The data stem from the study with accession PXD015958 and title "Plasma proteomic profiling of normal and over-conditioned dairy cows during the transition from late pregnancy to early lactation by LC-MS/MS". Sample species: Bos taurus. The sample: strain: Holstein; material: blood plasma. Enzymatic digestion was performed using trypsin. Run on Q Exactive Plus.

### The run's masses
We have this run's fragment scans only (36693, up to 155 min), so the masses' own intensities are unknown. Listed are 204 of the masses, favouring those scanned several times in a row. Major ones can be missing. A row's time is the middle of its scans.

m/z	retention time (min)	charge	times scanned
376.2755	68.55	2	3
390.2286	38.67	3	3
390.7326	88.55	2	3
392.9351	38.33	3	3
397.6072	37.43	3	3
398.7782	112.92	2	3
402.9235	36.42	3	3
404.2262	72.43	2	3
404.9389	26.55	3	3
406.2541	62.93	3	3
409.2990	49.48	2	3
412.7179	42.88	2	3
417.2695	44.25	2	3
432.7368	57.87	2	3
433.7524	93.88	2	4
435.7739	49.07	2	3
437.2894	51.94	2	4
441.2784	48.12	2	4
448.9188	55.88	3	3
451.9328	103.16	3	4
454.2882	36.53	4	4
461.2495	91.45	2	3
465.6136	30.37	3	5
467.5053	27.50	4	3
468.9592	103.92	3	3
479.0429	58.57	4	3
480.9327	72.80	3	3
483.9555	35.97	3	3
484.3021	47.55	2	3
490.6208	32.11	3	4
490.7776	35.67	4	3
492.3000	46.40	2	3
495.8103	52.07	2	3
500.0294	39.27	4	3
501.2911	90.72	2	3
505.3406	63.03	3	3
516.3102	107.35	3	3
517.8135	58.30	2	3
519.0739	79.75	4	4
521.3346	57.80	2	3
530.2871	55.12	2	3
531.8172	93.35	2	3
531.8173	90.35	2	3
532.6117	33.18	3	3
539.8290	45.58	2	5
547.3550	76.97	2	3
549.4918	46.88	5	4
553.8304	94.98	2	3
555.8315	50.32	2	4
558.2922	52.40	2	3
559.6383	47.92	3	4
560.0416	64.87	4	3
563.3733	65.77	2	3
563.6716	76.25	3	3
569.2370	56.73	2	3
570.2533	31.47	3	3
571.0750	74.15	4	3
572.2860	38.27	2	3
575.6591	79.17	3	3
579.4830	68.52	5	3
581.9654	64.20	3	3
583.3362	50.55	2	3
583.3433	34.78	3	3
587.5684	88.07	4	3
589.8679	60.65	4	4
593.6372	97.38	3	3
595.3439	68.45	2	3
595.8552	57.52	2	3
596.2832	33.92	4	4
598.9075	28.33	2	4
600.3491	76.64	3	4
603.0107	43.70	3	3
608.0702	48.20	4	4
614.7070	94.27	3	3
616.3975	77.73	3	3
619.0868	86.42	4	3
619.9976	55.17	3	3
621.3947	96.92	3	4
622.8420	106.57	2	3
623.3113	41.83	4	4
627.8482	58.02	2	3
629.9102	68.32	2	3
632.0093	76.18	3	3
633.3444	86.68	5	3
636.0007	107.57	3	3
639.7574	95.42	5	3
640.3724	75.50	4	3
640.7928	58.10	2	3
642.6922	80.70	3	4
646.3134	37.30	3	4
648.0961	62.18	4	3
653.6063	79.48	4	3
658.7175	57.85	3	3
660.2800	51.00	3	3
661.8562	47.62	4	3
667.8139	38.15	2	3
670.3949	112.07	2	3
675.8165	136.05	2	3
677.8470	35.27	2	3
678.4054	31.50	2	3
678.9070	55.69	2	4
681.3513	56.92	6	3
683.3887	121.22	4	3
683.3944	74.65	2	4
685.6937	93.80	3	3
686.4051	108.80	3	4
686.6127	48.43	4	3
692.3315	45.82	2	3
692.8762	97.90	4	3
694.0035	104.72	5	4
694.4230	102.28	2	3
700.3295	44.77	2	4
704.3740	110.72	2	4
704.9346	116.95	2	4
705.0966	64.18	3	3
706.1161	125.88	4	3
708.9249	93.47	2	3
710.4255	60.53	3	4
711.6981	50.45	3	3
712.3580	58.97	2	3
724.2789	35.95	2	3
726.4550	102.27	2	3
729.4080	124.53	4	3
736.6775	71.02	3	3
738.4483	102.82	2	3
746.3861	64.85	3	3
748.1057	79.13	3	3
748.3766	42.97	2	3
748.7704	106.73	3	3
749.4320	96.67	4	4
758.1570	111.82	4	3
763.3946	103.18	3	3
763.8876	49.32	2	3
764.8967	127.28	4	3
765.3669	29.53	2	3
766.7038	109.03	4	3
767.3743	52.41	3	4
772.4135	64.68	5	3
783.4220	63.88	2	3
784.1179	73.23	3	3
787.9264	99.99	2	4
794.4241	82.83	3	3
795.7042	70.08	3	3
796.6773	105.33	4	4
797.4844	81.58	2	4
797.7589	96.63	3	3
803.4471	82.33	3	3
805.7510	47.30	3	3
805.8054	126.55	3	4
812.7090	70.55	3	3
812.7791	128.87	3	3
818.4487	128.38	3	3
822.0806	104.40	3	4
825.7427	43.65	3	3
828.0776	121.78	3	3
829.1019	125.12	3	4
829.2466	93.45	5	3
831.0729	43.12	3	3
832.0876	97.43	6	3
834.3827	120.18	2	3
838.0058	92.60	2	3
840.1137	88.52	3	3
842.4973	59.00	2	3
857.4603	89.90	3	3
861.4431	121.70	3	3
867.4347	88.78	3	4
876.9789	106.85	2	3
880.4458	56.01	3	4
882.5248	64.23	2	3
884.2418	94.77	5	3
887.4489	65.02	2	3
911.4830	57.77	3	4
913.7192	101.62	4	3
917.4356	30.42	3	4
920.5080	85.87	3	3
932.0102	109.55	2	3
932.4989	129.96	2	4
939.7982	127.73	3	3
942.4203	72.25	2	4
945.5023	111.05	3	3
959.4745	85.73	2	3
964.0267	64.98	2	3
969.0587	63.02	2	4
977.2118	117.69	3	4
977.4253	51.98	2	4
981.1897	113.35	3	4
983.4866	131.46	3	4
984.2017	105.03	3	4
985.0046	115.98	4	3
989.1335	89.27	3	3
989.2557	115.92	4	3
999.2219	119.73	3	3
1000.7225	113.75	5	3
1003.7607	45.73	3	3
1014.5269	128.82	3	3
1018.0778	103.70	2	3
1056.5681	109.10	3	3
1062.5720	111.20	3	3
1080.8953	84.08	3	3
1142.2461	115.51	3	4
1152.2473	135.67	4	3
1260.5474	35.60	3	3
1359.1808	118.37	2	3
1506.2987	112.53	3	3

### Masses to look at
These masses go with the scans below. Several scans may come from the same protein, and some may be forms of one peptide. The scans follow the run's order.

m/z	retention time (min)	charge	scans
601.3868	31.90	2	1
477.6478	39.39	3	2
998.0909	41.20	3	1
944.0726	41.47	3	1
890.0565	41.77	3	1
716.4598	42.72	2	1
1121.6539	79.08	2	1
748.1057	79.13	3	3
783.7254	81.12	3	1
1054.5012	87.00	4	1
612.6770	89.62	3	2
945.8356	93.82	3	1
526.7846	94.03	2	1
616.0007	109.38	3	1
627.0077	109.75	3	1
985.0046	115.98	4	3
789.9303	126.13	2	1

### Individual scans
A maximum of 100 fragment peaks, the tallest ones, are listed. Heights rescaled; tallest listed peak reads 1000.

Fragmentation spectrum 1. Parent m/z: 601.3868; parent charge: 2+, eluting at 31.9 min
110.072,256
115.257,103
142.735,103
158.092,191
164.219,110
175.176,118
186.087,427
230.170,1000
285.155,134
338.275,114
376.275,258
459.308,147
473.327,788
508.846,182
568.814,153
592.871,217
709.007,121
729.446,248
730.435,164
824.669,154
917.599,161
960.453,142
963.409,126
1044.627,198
Possible peptides:
* NAVSK[TMT6plex]PK[TMT6plex]: 90%
Fragment annotation:
mz,ion
158.092,a2
186.087,b2
230.170,cleaved tag
285.155,b3
376.275,y1
459.308,y4^2
473.327,y2
508.846,y5^2
592.871,precursor-17^2
729.446,b5

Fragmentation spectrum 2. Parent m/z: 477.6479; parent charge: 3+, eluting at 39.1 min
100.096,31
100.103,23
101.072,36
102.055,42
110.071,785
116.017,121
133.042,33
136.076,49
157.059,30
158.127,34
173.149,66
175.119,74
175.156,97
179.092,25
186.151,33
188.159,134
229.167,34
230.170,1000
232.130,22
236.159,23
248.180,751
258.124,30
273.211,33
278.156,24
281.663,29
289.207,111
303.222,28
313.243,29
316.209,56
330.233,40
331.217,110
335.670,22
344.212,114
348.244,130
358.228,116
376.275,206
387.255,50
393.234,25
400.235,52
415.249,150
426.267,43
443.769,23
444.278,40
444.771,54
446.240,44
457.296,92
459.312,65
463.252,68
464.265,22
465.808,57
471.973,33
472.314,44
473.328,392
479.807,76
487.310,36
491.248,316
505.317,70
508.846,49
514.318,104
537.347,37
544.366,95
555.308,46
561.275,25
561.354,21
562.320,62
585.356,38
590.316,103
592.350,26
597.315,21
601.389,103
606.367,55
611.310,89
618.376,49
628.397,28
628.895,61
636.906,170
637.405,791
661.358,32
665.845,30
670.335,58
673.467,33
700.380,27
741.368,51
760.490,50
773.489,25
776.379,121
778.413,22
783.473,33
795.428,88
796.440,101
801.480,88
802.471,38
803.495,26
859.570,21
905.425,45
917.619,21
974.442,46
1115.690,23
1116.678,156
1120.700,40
Against scan 1, the neutral mass is about 229.16 Da heavier. Recurring here: that scan's y1, y2, y4^2 and y5^2. Shifted by that mass: that scan's b2 to 415.249, b3 to 514.318.
Possible peptides:
* [TMT6plex]-NAVSK[TMT6plex]PK[TMT6plex]: 90%
Fragment annotation:
mz,ion
230.170,cleaved tag
344.212,b1
376.275,y1
387.255,a2
415.249,b2
459.312,y4^2
471.973,precursor-17^3
473.328,y2
479.807,b5^2
508.846,y5^2
514.318,b3
544.366,y6^2
917.619,y4

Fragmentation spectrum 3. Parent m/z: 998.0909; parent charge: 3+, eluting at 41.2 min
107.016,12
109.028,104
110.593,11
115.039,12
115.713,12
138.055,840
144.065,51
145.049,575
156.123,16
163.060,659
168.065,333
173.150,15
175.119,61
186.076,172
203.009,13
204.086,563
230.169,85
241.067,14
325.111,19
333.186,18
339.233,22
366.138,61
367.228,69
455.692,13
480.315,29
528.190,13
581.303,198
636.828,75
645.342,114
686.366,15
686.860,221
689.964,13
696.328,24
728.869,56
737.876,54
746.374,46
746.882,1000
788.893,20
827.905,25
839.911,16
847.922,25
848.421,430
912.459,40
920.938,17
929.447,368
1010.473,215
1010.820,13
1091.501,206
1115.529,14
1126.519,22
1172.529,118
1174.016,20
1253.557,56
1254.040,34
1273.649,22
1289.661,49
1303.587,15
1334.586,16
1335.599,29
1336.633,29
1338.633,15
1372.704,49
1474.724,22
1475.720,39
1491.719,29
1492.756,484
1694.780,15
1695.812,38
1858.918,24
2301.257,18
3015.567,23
Possible peptides:
* [TMT6plex]-HLN[Glycan:HexNAc2Hex8]DTFSAR: 90%
Fragment annotation:
mz,ion
138.055,HexNAc fragment
144.065,HexNAc fragment
168.065,HexNAc-2H2O
175.119,y1
186.076,HexNAc-H2O
204.086,HexNAc
230.169,cleaved tag
333.186,y3
339.233,a1
366.138,HexHexNAc
367.228,b1
480.315,b2
528.190,Hex2HexNAc
581.303,y5
645.342,Y0^2
696.328,y6
746.882,Y1^2
848.421,Y2^2
929.447,Y3^2
1010.473,Y4^2
1091.501,Y5^2
1289.661,Y0
1492.756,Y1

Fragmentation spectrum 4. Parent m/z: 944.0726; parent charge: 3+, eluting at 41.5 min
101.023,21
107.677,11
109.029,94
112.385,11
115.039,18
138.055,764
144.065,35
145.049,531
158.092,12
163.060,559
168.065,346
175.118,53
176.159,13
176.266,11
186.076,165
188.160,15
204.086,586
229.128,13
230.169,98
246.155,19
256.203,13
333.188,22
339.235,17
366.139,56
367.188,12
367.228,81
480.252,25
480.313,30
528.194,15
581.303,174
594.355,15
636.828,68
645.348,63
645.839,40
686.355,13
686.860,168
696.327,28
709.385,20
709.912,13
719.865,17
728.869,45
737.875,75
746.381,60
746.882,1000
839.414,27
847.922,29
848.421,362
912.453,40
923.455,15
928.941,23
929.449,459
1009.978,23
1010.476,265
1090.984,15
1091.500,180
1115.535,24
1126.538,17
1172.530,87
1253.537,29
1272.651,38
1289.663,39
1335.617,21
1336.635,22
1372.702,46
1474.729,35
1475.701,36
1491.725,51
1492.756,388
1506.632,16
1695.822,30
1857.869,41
Possible peptides:
* [TMT6plex]-HLN[Glycan:HexNAc2Hex7]DTFSAR: 90%
Fragment annotation:
mz,ion
138.055,HexNAc fragment
144.065,HexNAc fragment
158.092,y1-17
168.065,HexNAc-2H2O
175.118,y1
186.076,HexNAc-H2O
204.086,HexNAc
229.128,y2-17
230.169,cleaved tag
246.155,y2
333.188,y3
339.235,a1
366.139,HexHexNAc
367.228,b1
480.252,y4
480.313,b2
528.194,Hex2HexNAc
581.303,y5
594.355,b3
645.348,Y0^2
696.327,y6
709.385,b4
746.882,Y1^2
848.421,Y2^2
923.455,y8
929.449,Y3^2
1010.476,Y4^2
1091.500,Y5^2
1289.663,Y0
1492.756,Y1
1695.822,Y2
1857.869,Y3

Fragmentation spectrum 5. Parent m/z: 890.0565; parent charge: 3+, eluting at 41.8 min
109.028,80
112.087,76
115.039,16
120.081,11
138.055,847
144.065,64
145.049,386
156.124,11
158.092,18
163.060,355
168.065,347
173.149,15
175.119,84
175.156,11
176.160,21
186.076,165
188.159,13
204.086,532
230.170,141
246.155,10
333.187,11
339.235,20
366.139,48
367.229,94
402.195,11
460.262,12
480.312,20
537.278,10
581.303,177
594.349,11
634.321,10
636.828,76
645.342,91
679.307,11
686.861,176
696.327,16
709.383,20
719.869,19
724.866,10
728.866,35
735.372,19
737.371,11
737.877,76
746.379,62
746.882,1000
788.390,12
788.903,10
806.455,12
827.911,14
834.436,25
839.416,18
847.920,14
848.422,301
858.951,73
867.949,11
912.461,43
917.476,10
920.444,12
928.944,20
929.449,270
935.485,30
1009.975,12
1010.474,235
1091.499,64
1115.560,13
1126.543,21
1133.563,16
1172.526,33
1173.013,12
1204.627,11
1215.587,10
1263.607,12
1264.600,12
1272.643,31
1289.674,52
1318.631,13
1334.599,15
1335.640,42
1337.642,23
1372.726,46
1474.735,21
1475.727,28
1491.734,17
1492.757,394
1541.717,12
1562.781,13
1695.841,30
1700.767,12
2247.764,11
Possible peptides:
* [TMT6plex]-HLN[Glycan:HexNAc2Hex6]DTFSAR: 90%
Fragment annotation:
mz,ion
112.087,R-17 immonium
120.081,F immonium
138.055,HexNAc fragment
144.065,HexNAc fragment
158.092,y1-17
168.065,HexNAc-2H2O
175.119,y1
186.076,HexNAc-H2O
204.086,HexNAc
230.170,cleaved tag
246.155,y2
333.187,y3
339.235,a1
366.139,HexHexNAc
367.229,b1
480.312,b2
581.303,y5
594.349,b3
645.342,Y0^2
679.307,y6-17
696.327,y6
709.383,b4
746.882,Y1^2
848.422,Y2^2
929.449,Y3^2
1010.474,Y4^2
1091.499,Y5^2
1115.560,b8
1289.674,Y0
1492.757,Y1
1695.841,Y2

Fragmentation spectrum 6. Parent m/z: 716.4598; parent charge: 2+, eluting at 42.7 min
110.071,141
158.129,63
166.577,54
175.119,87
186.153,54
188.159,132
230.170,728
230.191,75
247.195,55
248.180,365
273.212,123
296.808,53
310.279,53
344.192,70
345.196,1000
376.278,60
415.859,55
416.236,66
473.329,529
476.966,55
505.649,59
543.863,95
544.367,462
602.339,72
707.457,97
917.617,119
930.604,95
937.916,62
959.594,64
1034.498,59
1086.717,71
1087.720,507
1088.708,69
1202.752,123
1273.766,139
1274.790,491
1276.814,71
Against scan 2, the neutral mass is about 0.98 Da heavier. The peaks in common include that scan's y1, y2, y4 and y6^2. Shifted by that mass: that scan's b1 to 345.196, b2 to 416.236.
Possible peptides:
* [TMT6plex]-N[Deamidated]AVSK[TMT6plex]PK[TMT6plex]: 99%
Fragment annotation:
mz,ion
230.170,cleaved tag
345.196,b1
376.278,y1
416.236,b2
473.329,y2
544.367,y6^2
602.339,b4
707.457,precursor-18^2
917.617,y4
959.594,b5
1087.720,y6

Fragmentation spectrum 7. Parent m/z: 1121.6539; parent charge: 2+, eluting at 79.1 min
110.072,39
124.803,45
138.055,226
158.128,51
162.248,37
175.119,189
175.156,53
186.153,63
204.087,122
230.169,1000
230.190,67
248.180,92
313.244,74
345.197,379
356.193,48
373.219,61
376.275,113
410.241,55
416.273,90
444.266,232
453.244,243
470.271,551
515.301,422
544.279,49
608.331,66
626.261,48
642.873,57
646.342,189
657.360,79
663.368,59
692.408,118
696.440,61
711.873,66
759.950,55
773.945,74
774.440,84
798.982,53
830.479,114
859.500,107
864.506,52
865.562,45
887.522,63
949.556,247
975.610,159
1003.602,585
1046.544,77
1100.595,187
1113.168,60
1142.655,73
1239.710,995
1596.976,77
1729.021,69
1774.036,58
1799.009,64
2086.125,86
Possible peptides:
* [TMT6plex]-DVAMK[TMT6plex]PPSVYLLPPTR: 99%
Fragment annotation:
mz,ion
175.119,y1
230.169,cleaved tag
345.197,b1
356.193,y3-17
373.219,y3
416.273,a2
444.266,b2
453.244,y4-17
470.271,y4
515.301,b3
544.279,int. PPSVY
642.873,b8^2
646.342,b4
657.360,int. PPSVYL
692.408,b9^2
696.440,y6
773.945,b10^2
774.440,b10^2 M+1
798.982,y12^2
830.479,b11^2
859.500,y7
864.506,y13^2
949.556,y15^2
975.610,a5
1003.602,b5
1142.655,y10
1239.710,y11
1596.976,y12

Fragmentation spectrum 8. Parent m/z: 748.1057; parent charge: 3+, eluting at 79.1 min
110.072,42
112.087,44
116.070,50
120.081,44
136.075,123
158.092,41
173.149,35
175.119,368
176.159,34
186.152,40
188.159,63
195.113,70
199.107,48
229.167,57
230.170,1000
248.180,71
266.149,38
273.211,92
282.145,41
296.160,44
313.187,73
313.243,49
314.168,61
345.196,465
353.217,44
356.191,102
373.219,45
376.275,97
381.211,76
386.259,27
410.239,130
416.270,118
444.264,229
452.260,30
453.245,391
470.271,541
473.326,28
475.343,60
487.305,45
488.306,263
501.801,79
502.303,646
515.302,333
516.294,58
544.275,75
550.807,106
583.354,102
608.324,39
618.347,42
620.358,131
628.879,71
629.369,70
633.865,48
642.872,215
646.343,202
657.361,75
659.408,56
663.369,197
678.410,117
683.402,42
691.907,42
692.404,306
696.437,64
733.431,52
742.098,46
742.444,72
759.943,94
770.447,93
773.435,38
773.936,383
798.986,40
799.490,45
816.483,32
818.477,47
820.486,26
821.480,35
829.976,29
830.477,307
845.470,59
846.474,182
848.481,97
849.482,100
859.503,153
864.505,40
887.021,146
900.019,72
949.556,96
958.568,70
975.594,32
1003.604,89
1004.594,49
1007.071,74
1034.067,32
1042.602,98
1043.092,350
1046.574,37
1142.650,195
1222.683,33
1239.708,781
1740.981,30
The same neutral mass as scan 7, in a different charge state and at about the same time. The peaks in common include that scan's y4, y6, y7, y10, y11, y12^2, y13^2 and y15^2.
Possible peptides:
* [TMT6plex]-DVAMK[TMT6plex]PPSVYLLPPTR: 99%
Fragment annotation:
mz,ion
112.087,R-17 immonium
136.075,Y immonium
158.092,y1-17
175.119,y1
195.113,int. PP
199.107,int. PT
230.170,cleaved tag
282.145,int. PPS
296.160,int. PPT
345.196,b1
356.191,y3-17
373.219,y3
381.211,int. PPSV
416.270,a2
444.264,b2
452.260,y4-18
453.245,y4-17
470.271,y4
487.305,a3
502.303,b5^2
515.302,b3
544.275,int. PPSVY
583.354,y5
618.347,a4
620.358,y11^2
633.865,b8-18^2
642.872,b8^2
646.343,b4
657.361,int. PPSVYL
659.408,int. VAMK[TMT6plex]
683.402,b9-18^2
692.404,b9^2
696.437,y6
742.098,precursor-18^3
773.936,b10^2
798.986,y12^2
799.490,y12^2 M+1
821.480,b11-18^2
830.477,b11^2
859.503,y7
864.505,y13^2
887.021,b12^2
900.019,y14^2
949.556,y15^2
958.568,y8
1003.604,b5
1142.650,y10
1222.683,y11-17
1239.708,y11

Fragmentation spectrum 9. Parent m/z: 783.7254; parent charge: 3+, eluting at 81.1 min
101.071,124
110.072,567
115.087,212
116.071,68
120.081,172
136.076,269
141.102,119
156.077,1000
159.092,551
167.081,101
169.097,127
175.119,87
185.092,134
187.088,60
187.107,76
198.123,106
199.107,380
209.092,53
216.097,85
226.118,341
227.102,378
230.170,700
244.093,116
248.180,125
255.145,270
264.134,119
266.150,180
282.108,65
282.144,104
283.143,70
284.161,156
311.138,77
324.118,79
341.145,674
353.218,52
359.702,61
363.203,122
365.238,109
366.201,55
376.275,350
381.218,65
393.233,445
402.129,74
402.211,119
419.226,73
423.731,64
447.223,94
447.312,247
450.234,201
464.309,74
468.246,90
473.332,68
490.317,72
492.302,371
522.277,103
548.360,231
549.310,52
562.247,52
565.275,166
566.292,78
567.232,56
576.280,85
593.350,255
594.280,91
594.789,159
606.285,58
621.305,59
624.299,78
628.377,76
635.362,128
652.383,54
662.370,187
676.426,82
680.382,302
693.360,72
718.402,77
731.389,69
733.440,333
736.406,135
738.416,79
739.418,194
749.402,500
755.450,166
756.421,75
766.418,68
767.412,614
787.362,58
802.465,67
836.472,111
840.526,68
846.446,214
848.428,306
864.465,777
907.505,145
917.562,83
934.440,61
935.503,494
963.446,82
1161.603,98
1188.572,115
Possible peptides:
* [TMT6plex]-YVTSSPAPEPQDPSVYFVH: 99%
Fragment annotation:
mz,ion
101.071,Q immonium
110.072,H immonium
120.081,F immonium
136.076,Y immonium
141.102,int. PA-28
156.077,y1
167.081,int. SP-18
169.097,int. PA
185.092,int. SP
187.107,int. SV
198.123,int. PQ-28
199.107,int. PE-28
209.092,int. PE-18
216.097,int. QD-28
226.118,int. PQ
227.102,int. PE
230.170,cleaved tag
244.093,int. QD
255.145,y2
266.150,int. PAP
283.143,y4^2
284.161,int. PSV
311.138,int. YF
341.145,int. PQD
365.238,a1
393.233,b1
402.211,y3
447.223,int. PSVY
464.309,a2
492.302,b2
565.275,y4
593.350,b3
594.789,y10^2
624.299,int. PQDPSV
652.383,a4
662.370,b4-18
680.382,b4
693.360,int. PSVYFV
739.418,a5
749.402,b5-18
767.412,b5
836.472,a6
846.446,b6-18
848.428,y7
864.465,b6
907.505,a7
935.503,b7
963.446,y8
1161.603,b9
1188.572,y10

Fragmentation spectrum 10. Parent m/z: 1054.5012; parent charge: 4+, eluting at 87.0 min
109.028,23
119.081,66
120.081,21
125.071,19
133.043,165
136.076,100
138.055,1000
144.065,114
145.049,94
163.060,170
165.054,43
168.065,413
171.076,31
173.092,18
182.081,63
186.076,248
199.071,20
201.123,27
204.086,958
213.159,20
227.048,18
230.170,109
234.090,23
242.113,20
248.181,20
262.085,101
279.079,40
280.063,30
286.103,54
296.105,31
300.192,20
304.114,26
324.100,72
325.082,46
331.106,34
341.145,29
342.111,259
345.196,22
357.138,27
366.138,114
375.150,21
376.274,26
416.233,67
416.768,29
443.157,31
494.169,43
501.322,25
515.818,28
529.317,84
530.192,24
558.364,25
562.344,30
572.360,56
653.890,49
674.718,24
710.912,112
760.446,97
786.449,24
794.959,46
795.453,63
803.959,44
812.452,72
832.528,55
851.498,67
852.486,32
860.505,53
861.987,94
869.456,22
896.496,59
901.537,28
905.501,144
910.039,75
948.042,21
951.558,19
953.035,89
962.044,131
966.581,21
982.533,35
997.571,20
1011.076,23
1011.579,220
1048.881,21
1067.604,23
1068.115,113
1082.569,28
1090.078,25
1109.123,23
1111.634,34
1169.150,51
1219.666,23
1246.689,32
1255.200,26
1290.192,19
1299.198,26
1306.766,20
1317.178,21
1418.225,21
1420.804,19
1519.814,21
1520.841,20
Possible peptides: no confident match

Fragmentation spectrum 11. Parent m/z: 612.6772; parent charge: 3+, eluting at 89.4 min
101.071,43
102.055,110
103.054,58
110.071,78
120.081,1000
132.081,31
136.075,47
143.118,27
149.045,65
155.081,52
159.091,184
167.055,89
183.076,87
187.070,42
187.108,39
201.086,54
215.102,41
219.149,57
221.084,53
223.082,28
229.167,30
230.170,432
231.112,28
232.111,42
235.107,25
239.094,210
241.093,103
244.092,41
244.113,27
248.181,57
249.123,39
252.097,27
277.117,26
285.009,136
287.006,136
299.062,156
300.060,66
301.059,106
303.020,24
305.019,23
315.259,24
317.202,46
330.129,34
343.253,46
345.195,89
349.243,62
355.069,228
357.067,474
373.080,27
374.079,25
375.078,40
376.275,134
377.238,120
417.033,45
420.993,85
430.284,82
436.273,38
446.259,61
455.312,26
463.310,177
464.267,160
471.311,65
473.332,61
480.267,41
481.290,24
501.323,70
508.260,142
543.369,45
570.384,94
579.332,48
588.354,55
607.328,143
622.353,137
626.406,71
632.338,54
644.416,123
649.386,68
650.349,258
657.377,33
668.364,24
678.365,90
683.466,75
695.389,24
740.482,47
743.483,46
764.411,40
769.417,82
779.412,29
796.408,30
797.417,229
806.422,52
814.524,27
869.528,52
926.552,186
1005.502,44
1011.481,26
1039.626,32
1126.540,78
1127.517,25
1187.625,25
Possible peptides:
* [TMT6plex]-SILTVAEEDWSK[TMT6plex]: 90%
Fragment annotation:
mz,ion
102.055,E immonium
159.091,W immonium
230.170,cleaved tag
317.202,b1
376.275,y1
430.284,b2
463.310,y2
543.369,b3
626.406,b4-18
644.416,b4
649.386,y3
743.483,b5
764.411,y4
814.524,b6
1187.625,b9

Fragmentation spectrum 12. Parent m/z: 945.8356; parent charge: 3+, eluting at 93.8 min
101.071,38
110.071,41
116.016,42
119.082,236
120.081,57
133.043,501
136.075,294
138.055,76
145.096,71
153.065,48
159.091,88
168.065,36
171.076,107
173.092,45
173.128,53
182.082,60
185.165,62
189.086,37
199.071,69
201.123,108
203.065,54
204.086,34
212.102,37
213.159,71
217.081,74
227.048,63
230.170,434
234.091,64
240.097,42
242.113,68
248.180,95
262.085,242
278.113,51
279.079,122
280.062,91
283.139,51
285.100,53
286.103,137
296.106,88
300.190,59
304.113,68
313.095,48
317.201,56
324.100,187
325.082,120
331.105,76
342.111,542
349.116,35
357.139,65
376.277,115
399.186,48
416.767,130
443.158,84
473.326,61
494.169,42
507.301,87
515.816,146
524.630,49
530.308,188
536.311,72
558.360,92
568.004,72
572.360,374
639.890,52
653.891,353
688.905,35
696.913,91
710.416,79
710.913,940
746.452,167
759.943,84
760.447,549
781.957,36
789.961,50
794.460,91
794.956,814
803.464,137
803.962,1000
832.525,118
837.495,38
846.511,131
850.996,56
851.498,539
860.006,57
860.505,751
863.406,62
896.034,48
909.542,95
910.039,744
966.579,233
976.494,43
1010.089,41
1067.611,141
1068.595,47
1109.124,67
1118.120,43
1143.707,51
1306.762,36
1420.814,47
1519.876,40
Possible peptides:
* [TMT6plex]-STGK[TMT6plex]PTLYNVSLVLSDTASTC[Carbamidomethyl]Y: 99%
Fragment annotation:
mz,ion
133.043,C(cam) immonium
136.075,Y immonium
145.096,int. TA-28
171.076,int. ST-18
173.092,int. TA
173.128,int. SL-28
182.082,y1
185.165,int. LV-28
189.086,int. ST
199.071,int. DT-18
201.123,int. SL
203.065,int. SD
213.159,int. LV
217.081,int. DT
230.170,cleaved tag
234.091,int. TC[Carbamidomethyl]-28
262.085,int. TC[Carbamidomethyl]
278.113,int. YN
286.103,int. SDT-18
300.190,int. VSL
304.113,int. SDT
317.201,b1
324.100,y2-18
331.105,int. STC[Carbamidomethyl]-18
342.111,y2
349.116,int. STC[Carbamidomethyl]
416.767,b4^2
443.158,y3
507.301,b6-17^2
515.816,b6^2
572.360,b7^2
653.891,b8^2
710.913,b9^2
760.447,b10^2
794.956,b11-18^2
803.962,b11^2
832.525,b4
851.498,b12-18^2
860.505,b12^2
910.039,b13^2
966.579,b14^2
1010.089,b15^2
1067.611,b16^2
1109.124,b17-18^2
1143.707,b7
1306.762,b8
1420.814,b9
1519.876,b10

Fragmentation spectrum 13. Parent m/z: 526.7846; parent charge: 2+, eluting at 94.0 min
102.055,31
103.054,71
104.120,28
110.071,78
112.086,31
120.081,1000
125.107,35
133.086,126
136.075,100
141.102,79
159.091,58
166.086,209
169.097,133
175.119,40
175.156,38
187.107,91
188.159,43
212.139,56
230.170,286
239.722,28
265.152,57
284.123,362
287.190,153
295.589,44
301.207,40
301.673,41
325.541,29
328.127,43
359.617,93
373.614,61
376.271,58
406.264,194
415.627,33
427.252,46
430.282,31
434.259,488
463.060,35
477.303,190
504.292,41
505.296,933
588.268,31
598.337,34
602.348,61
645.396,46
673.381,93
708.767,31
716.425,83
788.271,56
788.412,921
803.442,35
Possible peptides:
* [TMT6plex]-GFAPADVF: 99%
Fragment annotation:
mz,ion
120.081,F immonium
141.102,int. AP-28
166.086,y1
169.097,int. AP
230.170,cleaved tag
265.152,y2
284.123,int. PAD
287.190,b1
406.264,a2
434.259,b2
477.303,a3
505.296,b3
602.348,b4
673.381,b5
788.412,b6

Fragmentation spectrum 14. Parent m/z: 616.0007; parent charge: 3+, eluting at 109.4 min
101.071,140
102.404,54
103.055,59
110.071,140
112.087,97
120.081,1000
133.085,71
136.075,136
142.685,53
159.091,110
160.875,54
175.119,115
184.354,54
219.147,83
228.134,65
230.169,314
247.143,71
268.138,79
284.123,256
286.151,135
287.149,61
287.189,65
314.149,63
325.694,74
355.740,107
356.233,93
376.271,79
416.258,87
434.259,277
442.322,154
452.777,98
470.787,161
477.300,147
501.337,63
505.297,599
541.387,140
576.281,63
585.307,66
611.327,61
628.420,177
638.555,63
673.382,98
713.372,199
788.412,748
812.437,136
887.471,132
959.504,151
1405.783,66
Possible peptides:
* [TMT6plex]-GFAPADVFVQ[Ammonia-loss]WLQR: 40%
* [TMT6plex]-GFAPADVFVQWLQ[Ammonia-loss]R: 30%
Fragment annotation (first sequence):
mz,ion
101.071,Q immonium
112.087,R-17 immonium
120.081,F immonium
159.091,W immonium
175.119,y1
219.147,int. VF-28
230.169,cleaved tag
247.143,int. VF
284.123,int. PAD
286.151,y2-17
287.189,b1
416.258,y3
434.259,b2
477.300,a3
505.297,b3
585.307,y4-17
673.382,b5
713.372,y5
788.412,b6
812.437,y6
887.471,b7
959.504,y7

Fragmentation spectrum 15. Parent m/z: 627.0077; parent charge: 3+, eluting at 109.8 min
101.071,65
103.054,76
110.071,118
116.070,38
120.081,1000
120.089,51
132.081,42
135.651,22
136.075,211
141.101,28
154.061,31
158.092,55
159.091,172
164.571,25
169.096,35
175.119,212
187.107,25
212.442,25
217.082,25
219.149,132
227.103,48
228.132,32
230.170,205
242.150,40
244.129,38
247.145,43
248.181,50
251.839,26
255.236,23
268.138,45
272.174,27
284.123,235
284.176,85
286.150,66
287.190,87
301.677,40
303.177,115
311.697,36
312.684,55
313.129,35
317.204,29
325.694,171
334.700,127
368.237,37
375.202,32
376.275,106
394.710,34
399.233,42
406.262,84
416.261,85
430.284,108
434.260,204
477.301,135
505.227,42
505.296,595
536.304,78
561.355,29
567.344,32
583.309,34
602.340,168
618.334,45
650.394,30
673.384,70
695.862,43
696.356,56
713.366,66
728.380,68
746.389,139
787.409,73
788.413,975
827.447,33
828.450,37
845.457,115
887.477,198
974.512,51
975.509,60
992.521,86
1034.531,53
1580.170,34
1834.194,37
Relative to scan 13, the neutral mass is about 826.45 Da heavier. Recurring here: that scan's b1, b2, b3, b4, b5 and b6. Shifted by that mass: that scan's y1 to 992.521 (y7 here).
Possible peptides:
* [TMT6plex]-GFAPADVFVQW[Oxidation]LQR: 75%
Fragment annotation:
mz,ion
101.071,Q immonium
120.081,F immonium
141.101,int. AP-28
158.092,y1-17
159.091,W immonium
169.096,int. AP
175.119,y1
219.149,int. VF-28
228.132,int. VQ
230.170,cleaved tag
242.150,int. LQ
247.145,int. VF
284.123,int. PAD
286.150,y2-17
287.190,b1
303.177,y2
375.202,int. FVQ
399.233,y3-17
406.262,a2
416.261,y3
434.260,b2
477.301,a3
505.296,b3
602.340,b4
618.334,y4
673.384,b5
746.389,y5
788.413,b6
845.457,y6
887.477,b7
975.509,y7-17
992.521,y7
1034.531,b8

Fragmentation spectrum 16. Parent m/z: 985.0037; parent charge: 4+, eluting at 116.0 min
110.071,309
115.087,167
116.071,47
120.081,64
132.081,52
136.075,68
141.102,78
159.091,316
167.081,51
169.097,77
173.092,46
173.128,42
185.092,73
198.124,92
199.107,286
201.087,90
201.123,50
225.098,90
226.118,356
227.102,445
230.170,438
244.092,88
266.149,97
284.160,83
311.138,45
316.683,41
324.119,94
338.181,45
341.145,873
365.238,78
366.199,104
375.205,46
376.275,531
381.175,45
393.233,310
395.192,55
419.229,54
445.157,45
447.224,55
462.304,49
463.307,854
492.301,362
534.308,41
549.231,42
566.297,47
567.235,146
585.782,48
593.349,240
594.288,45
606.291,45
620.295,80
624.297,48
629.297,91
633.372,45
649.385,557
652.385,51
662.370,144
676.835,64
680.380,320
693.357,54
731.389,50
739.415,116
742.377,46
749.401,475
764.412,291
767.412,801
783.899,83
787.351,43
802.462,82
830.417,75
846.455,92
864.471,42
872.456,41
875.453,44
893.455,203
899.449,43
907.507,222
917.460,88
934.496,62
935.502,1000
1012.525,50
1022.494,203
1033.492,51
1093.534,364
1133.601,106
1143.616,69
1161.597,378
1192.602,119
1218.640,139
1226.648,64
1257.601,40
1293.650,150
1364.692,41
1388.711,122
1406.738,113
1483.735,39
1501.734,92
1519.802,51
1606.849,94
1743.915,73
Compared with scan 9, this peptide measures about 1587.83 Da heavier. The peaks in common include that scan's b1, b2, b3, b4, b5, b6, b7 and b9. Moved by the same mass, divided by the ion's charge: scan 9's y1 to 1743.915 (y13 here), y10^2 to 1388.711 (y22^2 here).
Possible peptides:
* [TMT6plex]-YVTSSPAPEPQDPSVYFVHSILTVAEEDWSK[TMT6plex]: 99%
Fragment annotation:
mz,ion
110.071,H immonium
120.081,F immonium
136.075,Y immonium
141.102,int. PA-28
159.091,W immonium
167.081,int. SP-18
169.097,int. PA
173.092,int. AE-28
173.128,int. VT-28
185.092,int. SP
198.124,int. PQ-28
199.107,int. PE-28
201.087,int. AE
201.123,int. VT
225.098,int. HS
226.118,int. PQ
227.102,int. PE
230.170,cleaved tag
244.092,int. QD
266.149,int. PAP
284.160,int. PSV
311.138,int. YF
316.683,y3-17^2
338.181,int. HSI
341.145,int. PQD
365.238,a1
376.275,y1
393.233,b1
395.192,int. PAPE
445.157,int. AEED
447.224,int. PSVY
463.307,y2
492.301,b2
593.349,b3
594.288,int. PSVYF
624.297,int. PQDPSV
649.385,y3
652.385,a4
662.370,b4-18
680.380,b4
693.357,int. PSVYFV
739.415,a5
749.401,b5-18
764.412,y4
767.412,b5
846.455,b6-18
864.471,b6
872.456,y13^2
893.455,y5
907.507,a7
935.502,b7
1022.494,y6
1093.534,y7
1133.601,a9
1161.597,b9
1192.602,y8
1218.640,y19^2
1293.650,y9
1364.692,b23-17^2
1388.711,y22^2
1406.738,y10
1483.735,b12-18
1501.734,b12
1606.849,y12
1743.915,y13

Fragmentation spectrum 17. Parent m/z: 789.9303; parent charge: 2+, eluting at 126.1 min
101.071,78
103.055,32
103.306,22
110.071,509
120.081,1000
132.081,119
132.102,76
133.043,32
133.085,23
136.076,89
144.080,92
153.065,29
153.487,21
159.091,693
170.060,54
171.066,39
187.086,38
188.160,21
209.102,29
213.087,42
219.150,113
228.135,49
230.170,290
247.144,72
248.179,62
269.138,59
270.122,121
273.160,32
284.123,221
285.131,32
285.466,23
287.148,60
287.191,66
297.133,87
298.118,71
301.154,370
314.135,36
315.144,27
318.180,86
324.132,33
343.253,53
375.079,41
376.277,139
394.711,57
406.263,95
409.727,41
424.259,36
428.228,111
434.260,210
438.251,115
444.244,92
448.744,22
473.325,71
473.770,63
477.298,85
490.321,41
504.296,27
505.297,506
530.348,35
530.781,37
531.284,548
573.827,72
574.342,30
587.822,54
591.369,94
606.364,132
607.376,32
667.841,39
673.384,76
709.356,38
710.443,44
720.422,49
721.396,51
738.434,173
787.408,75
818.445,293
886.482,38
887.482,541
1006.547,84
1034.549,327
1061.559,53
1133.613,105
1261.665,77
Compared with scan 13, the neutral mass is about 526.29 Da heavier. Shared peaks include scan 13's b1, b2, b3 and b5.
Possible peptides:
* [TMT6plex]-GFAPADVFVQWL: 99%
Fragment annotation:
mz,ion
101.071,Q immonium
120.081,F immonium
132.102,y1
159.091,W immonium
219.150,int. VF-28
228.135,int. VQ
230.170,cleaved tag
247.144,int. VF
284.123,int. PAD
287.148,int. QW-28
287.191,b1
315.144,int. QW
318.180,y2
406.263,a2
428.228,y3-18
434.260,b2
477.298,a3
505.297,b3
673.384,b5
887.482,b7
1006.547,a8
1034.549,b8
1133.613,b9
1261.665,b10

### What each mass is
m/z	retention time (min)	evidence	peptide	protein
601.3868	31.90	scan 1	NAVSK[TMT6plex]PK[TMT6plex]	Ig mu chain C region (A0A3Q1M032)
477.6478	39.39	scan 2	[TMT6plex]-NAVSK[TMT6plex]PK[TMT6plex]	Ig mu chain C region (A0A3Q1M032)
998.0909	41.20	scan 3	[TMT6plex]-HLN[Glycan:HexNAc2Hex8]DTFSAR	Ig mu chain C region (A0A3Q1M032)
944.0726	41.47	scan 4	[TMT6plex]-HLN[Glycan:HexNAc2Hex7]DTFSAR	Ig mu chain C region (A0A3Q1M032)
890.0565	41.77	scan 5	[TMT6plex]-HLN[Glycan:HexNAc2Hex6]DTFSAR	Ig mu chain C region (A0A3Q1M032)
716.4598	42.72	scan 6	[TMT6plex]-N[Deamidated]AVSK[TMT6plex]PK[TMT6plex]	Ig mu chain C region (A0A3Q1M032)
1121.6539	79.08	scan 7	[TMT6plex]-DVAMK[TMT6plex]PPSVYLLPPTR	Ig mu chain C region (A0A3Q1M032)
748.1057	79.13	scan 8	[TMT6plex]-DVAMK[TMT6plex]PPSVYLLPPTR	Ig mu chain C region (A0A3Q1M032)
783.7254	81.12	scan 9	[TMT6plex]-YVTSSPAPEPQDPSVYFVH	Ig mu chain C region (A0A3Q1M032)
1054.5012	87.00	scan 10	unlabelled	-
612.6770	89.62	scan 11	[TMT6plex]-SILTVAEEDWSK[TMT6plex]	Ig mu chain C region (A0A3Q1M032)
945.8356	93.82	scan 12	[TMT6plex]-STGK[TMT6plex]PTLYNVSLVLSDTASTC[Carbamidomethyl]Y	Ig mu chain C region (A0A3Q1M032)
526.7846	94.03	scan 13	[TMT6plex]-GFAPADVF	Ig mu chain C region (A0A3Q1M032)
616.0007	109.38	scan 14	[TMT6plex]-GFAPADVFVQ[Ammonia-loss]WLQR (only a guess)	Ig mu chain C region (A0A3Q1M032), if the peptide is right
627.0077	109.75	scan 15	[TMT6plex]-GFAPADVFVQW[Oxidation]LQR (uncertain)	Ig mu chain C region (A0A3Q1M032), if the peptide is right
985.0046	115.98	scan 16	[TMT6plex]-YVTSSPAPEPQDPSVYFVHSILTVAEEDWSK[TMT6plex]	Ig mu chain C region (A0A3Q1M032)
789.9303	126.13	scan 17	[TMT6plex]-GFAPADVFVQWL	Ig mu chain C region (A0A3Q1M032)

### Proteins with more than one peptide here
- Scans 1, 2, 3, 4, 5, 6, 7, 8, 9, 11, 12, 13, 16 and 17: 9 peptides of Ig mu chain C region (A0A3Q1M032). These scans cover residues 327-335, 366-388, 405-416, 427-457 and 482-503 of its 503 residues. Scans 14 and 15 may belong here too.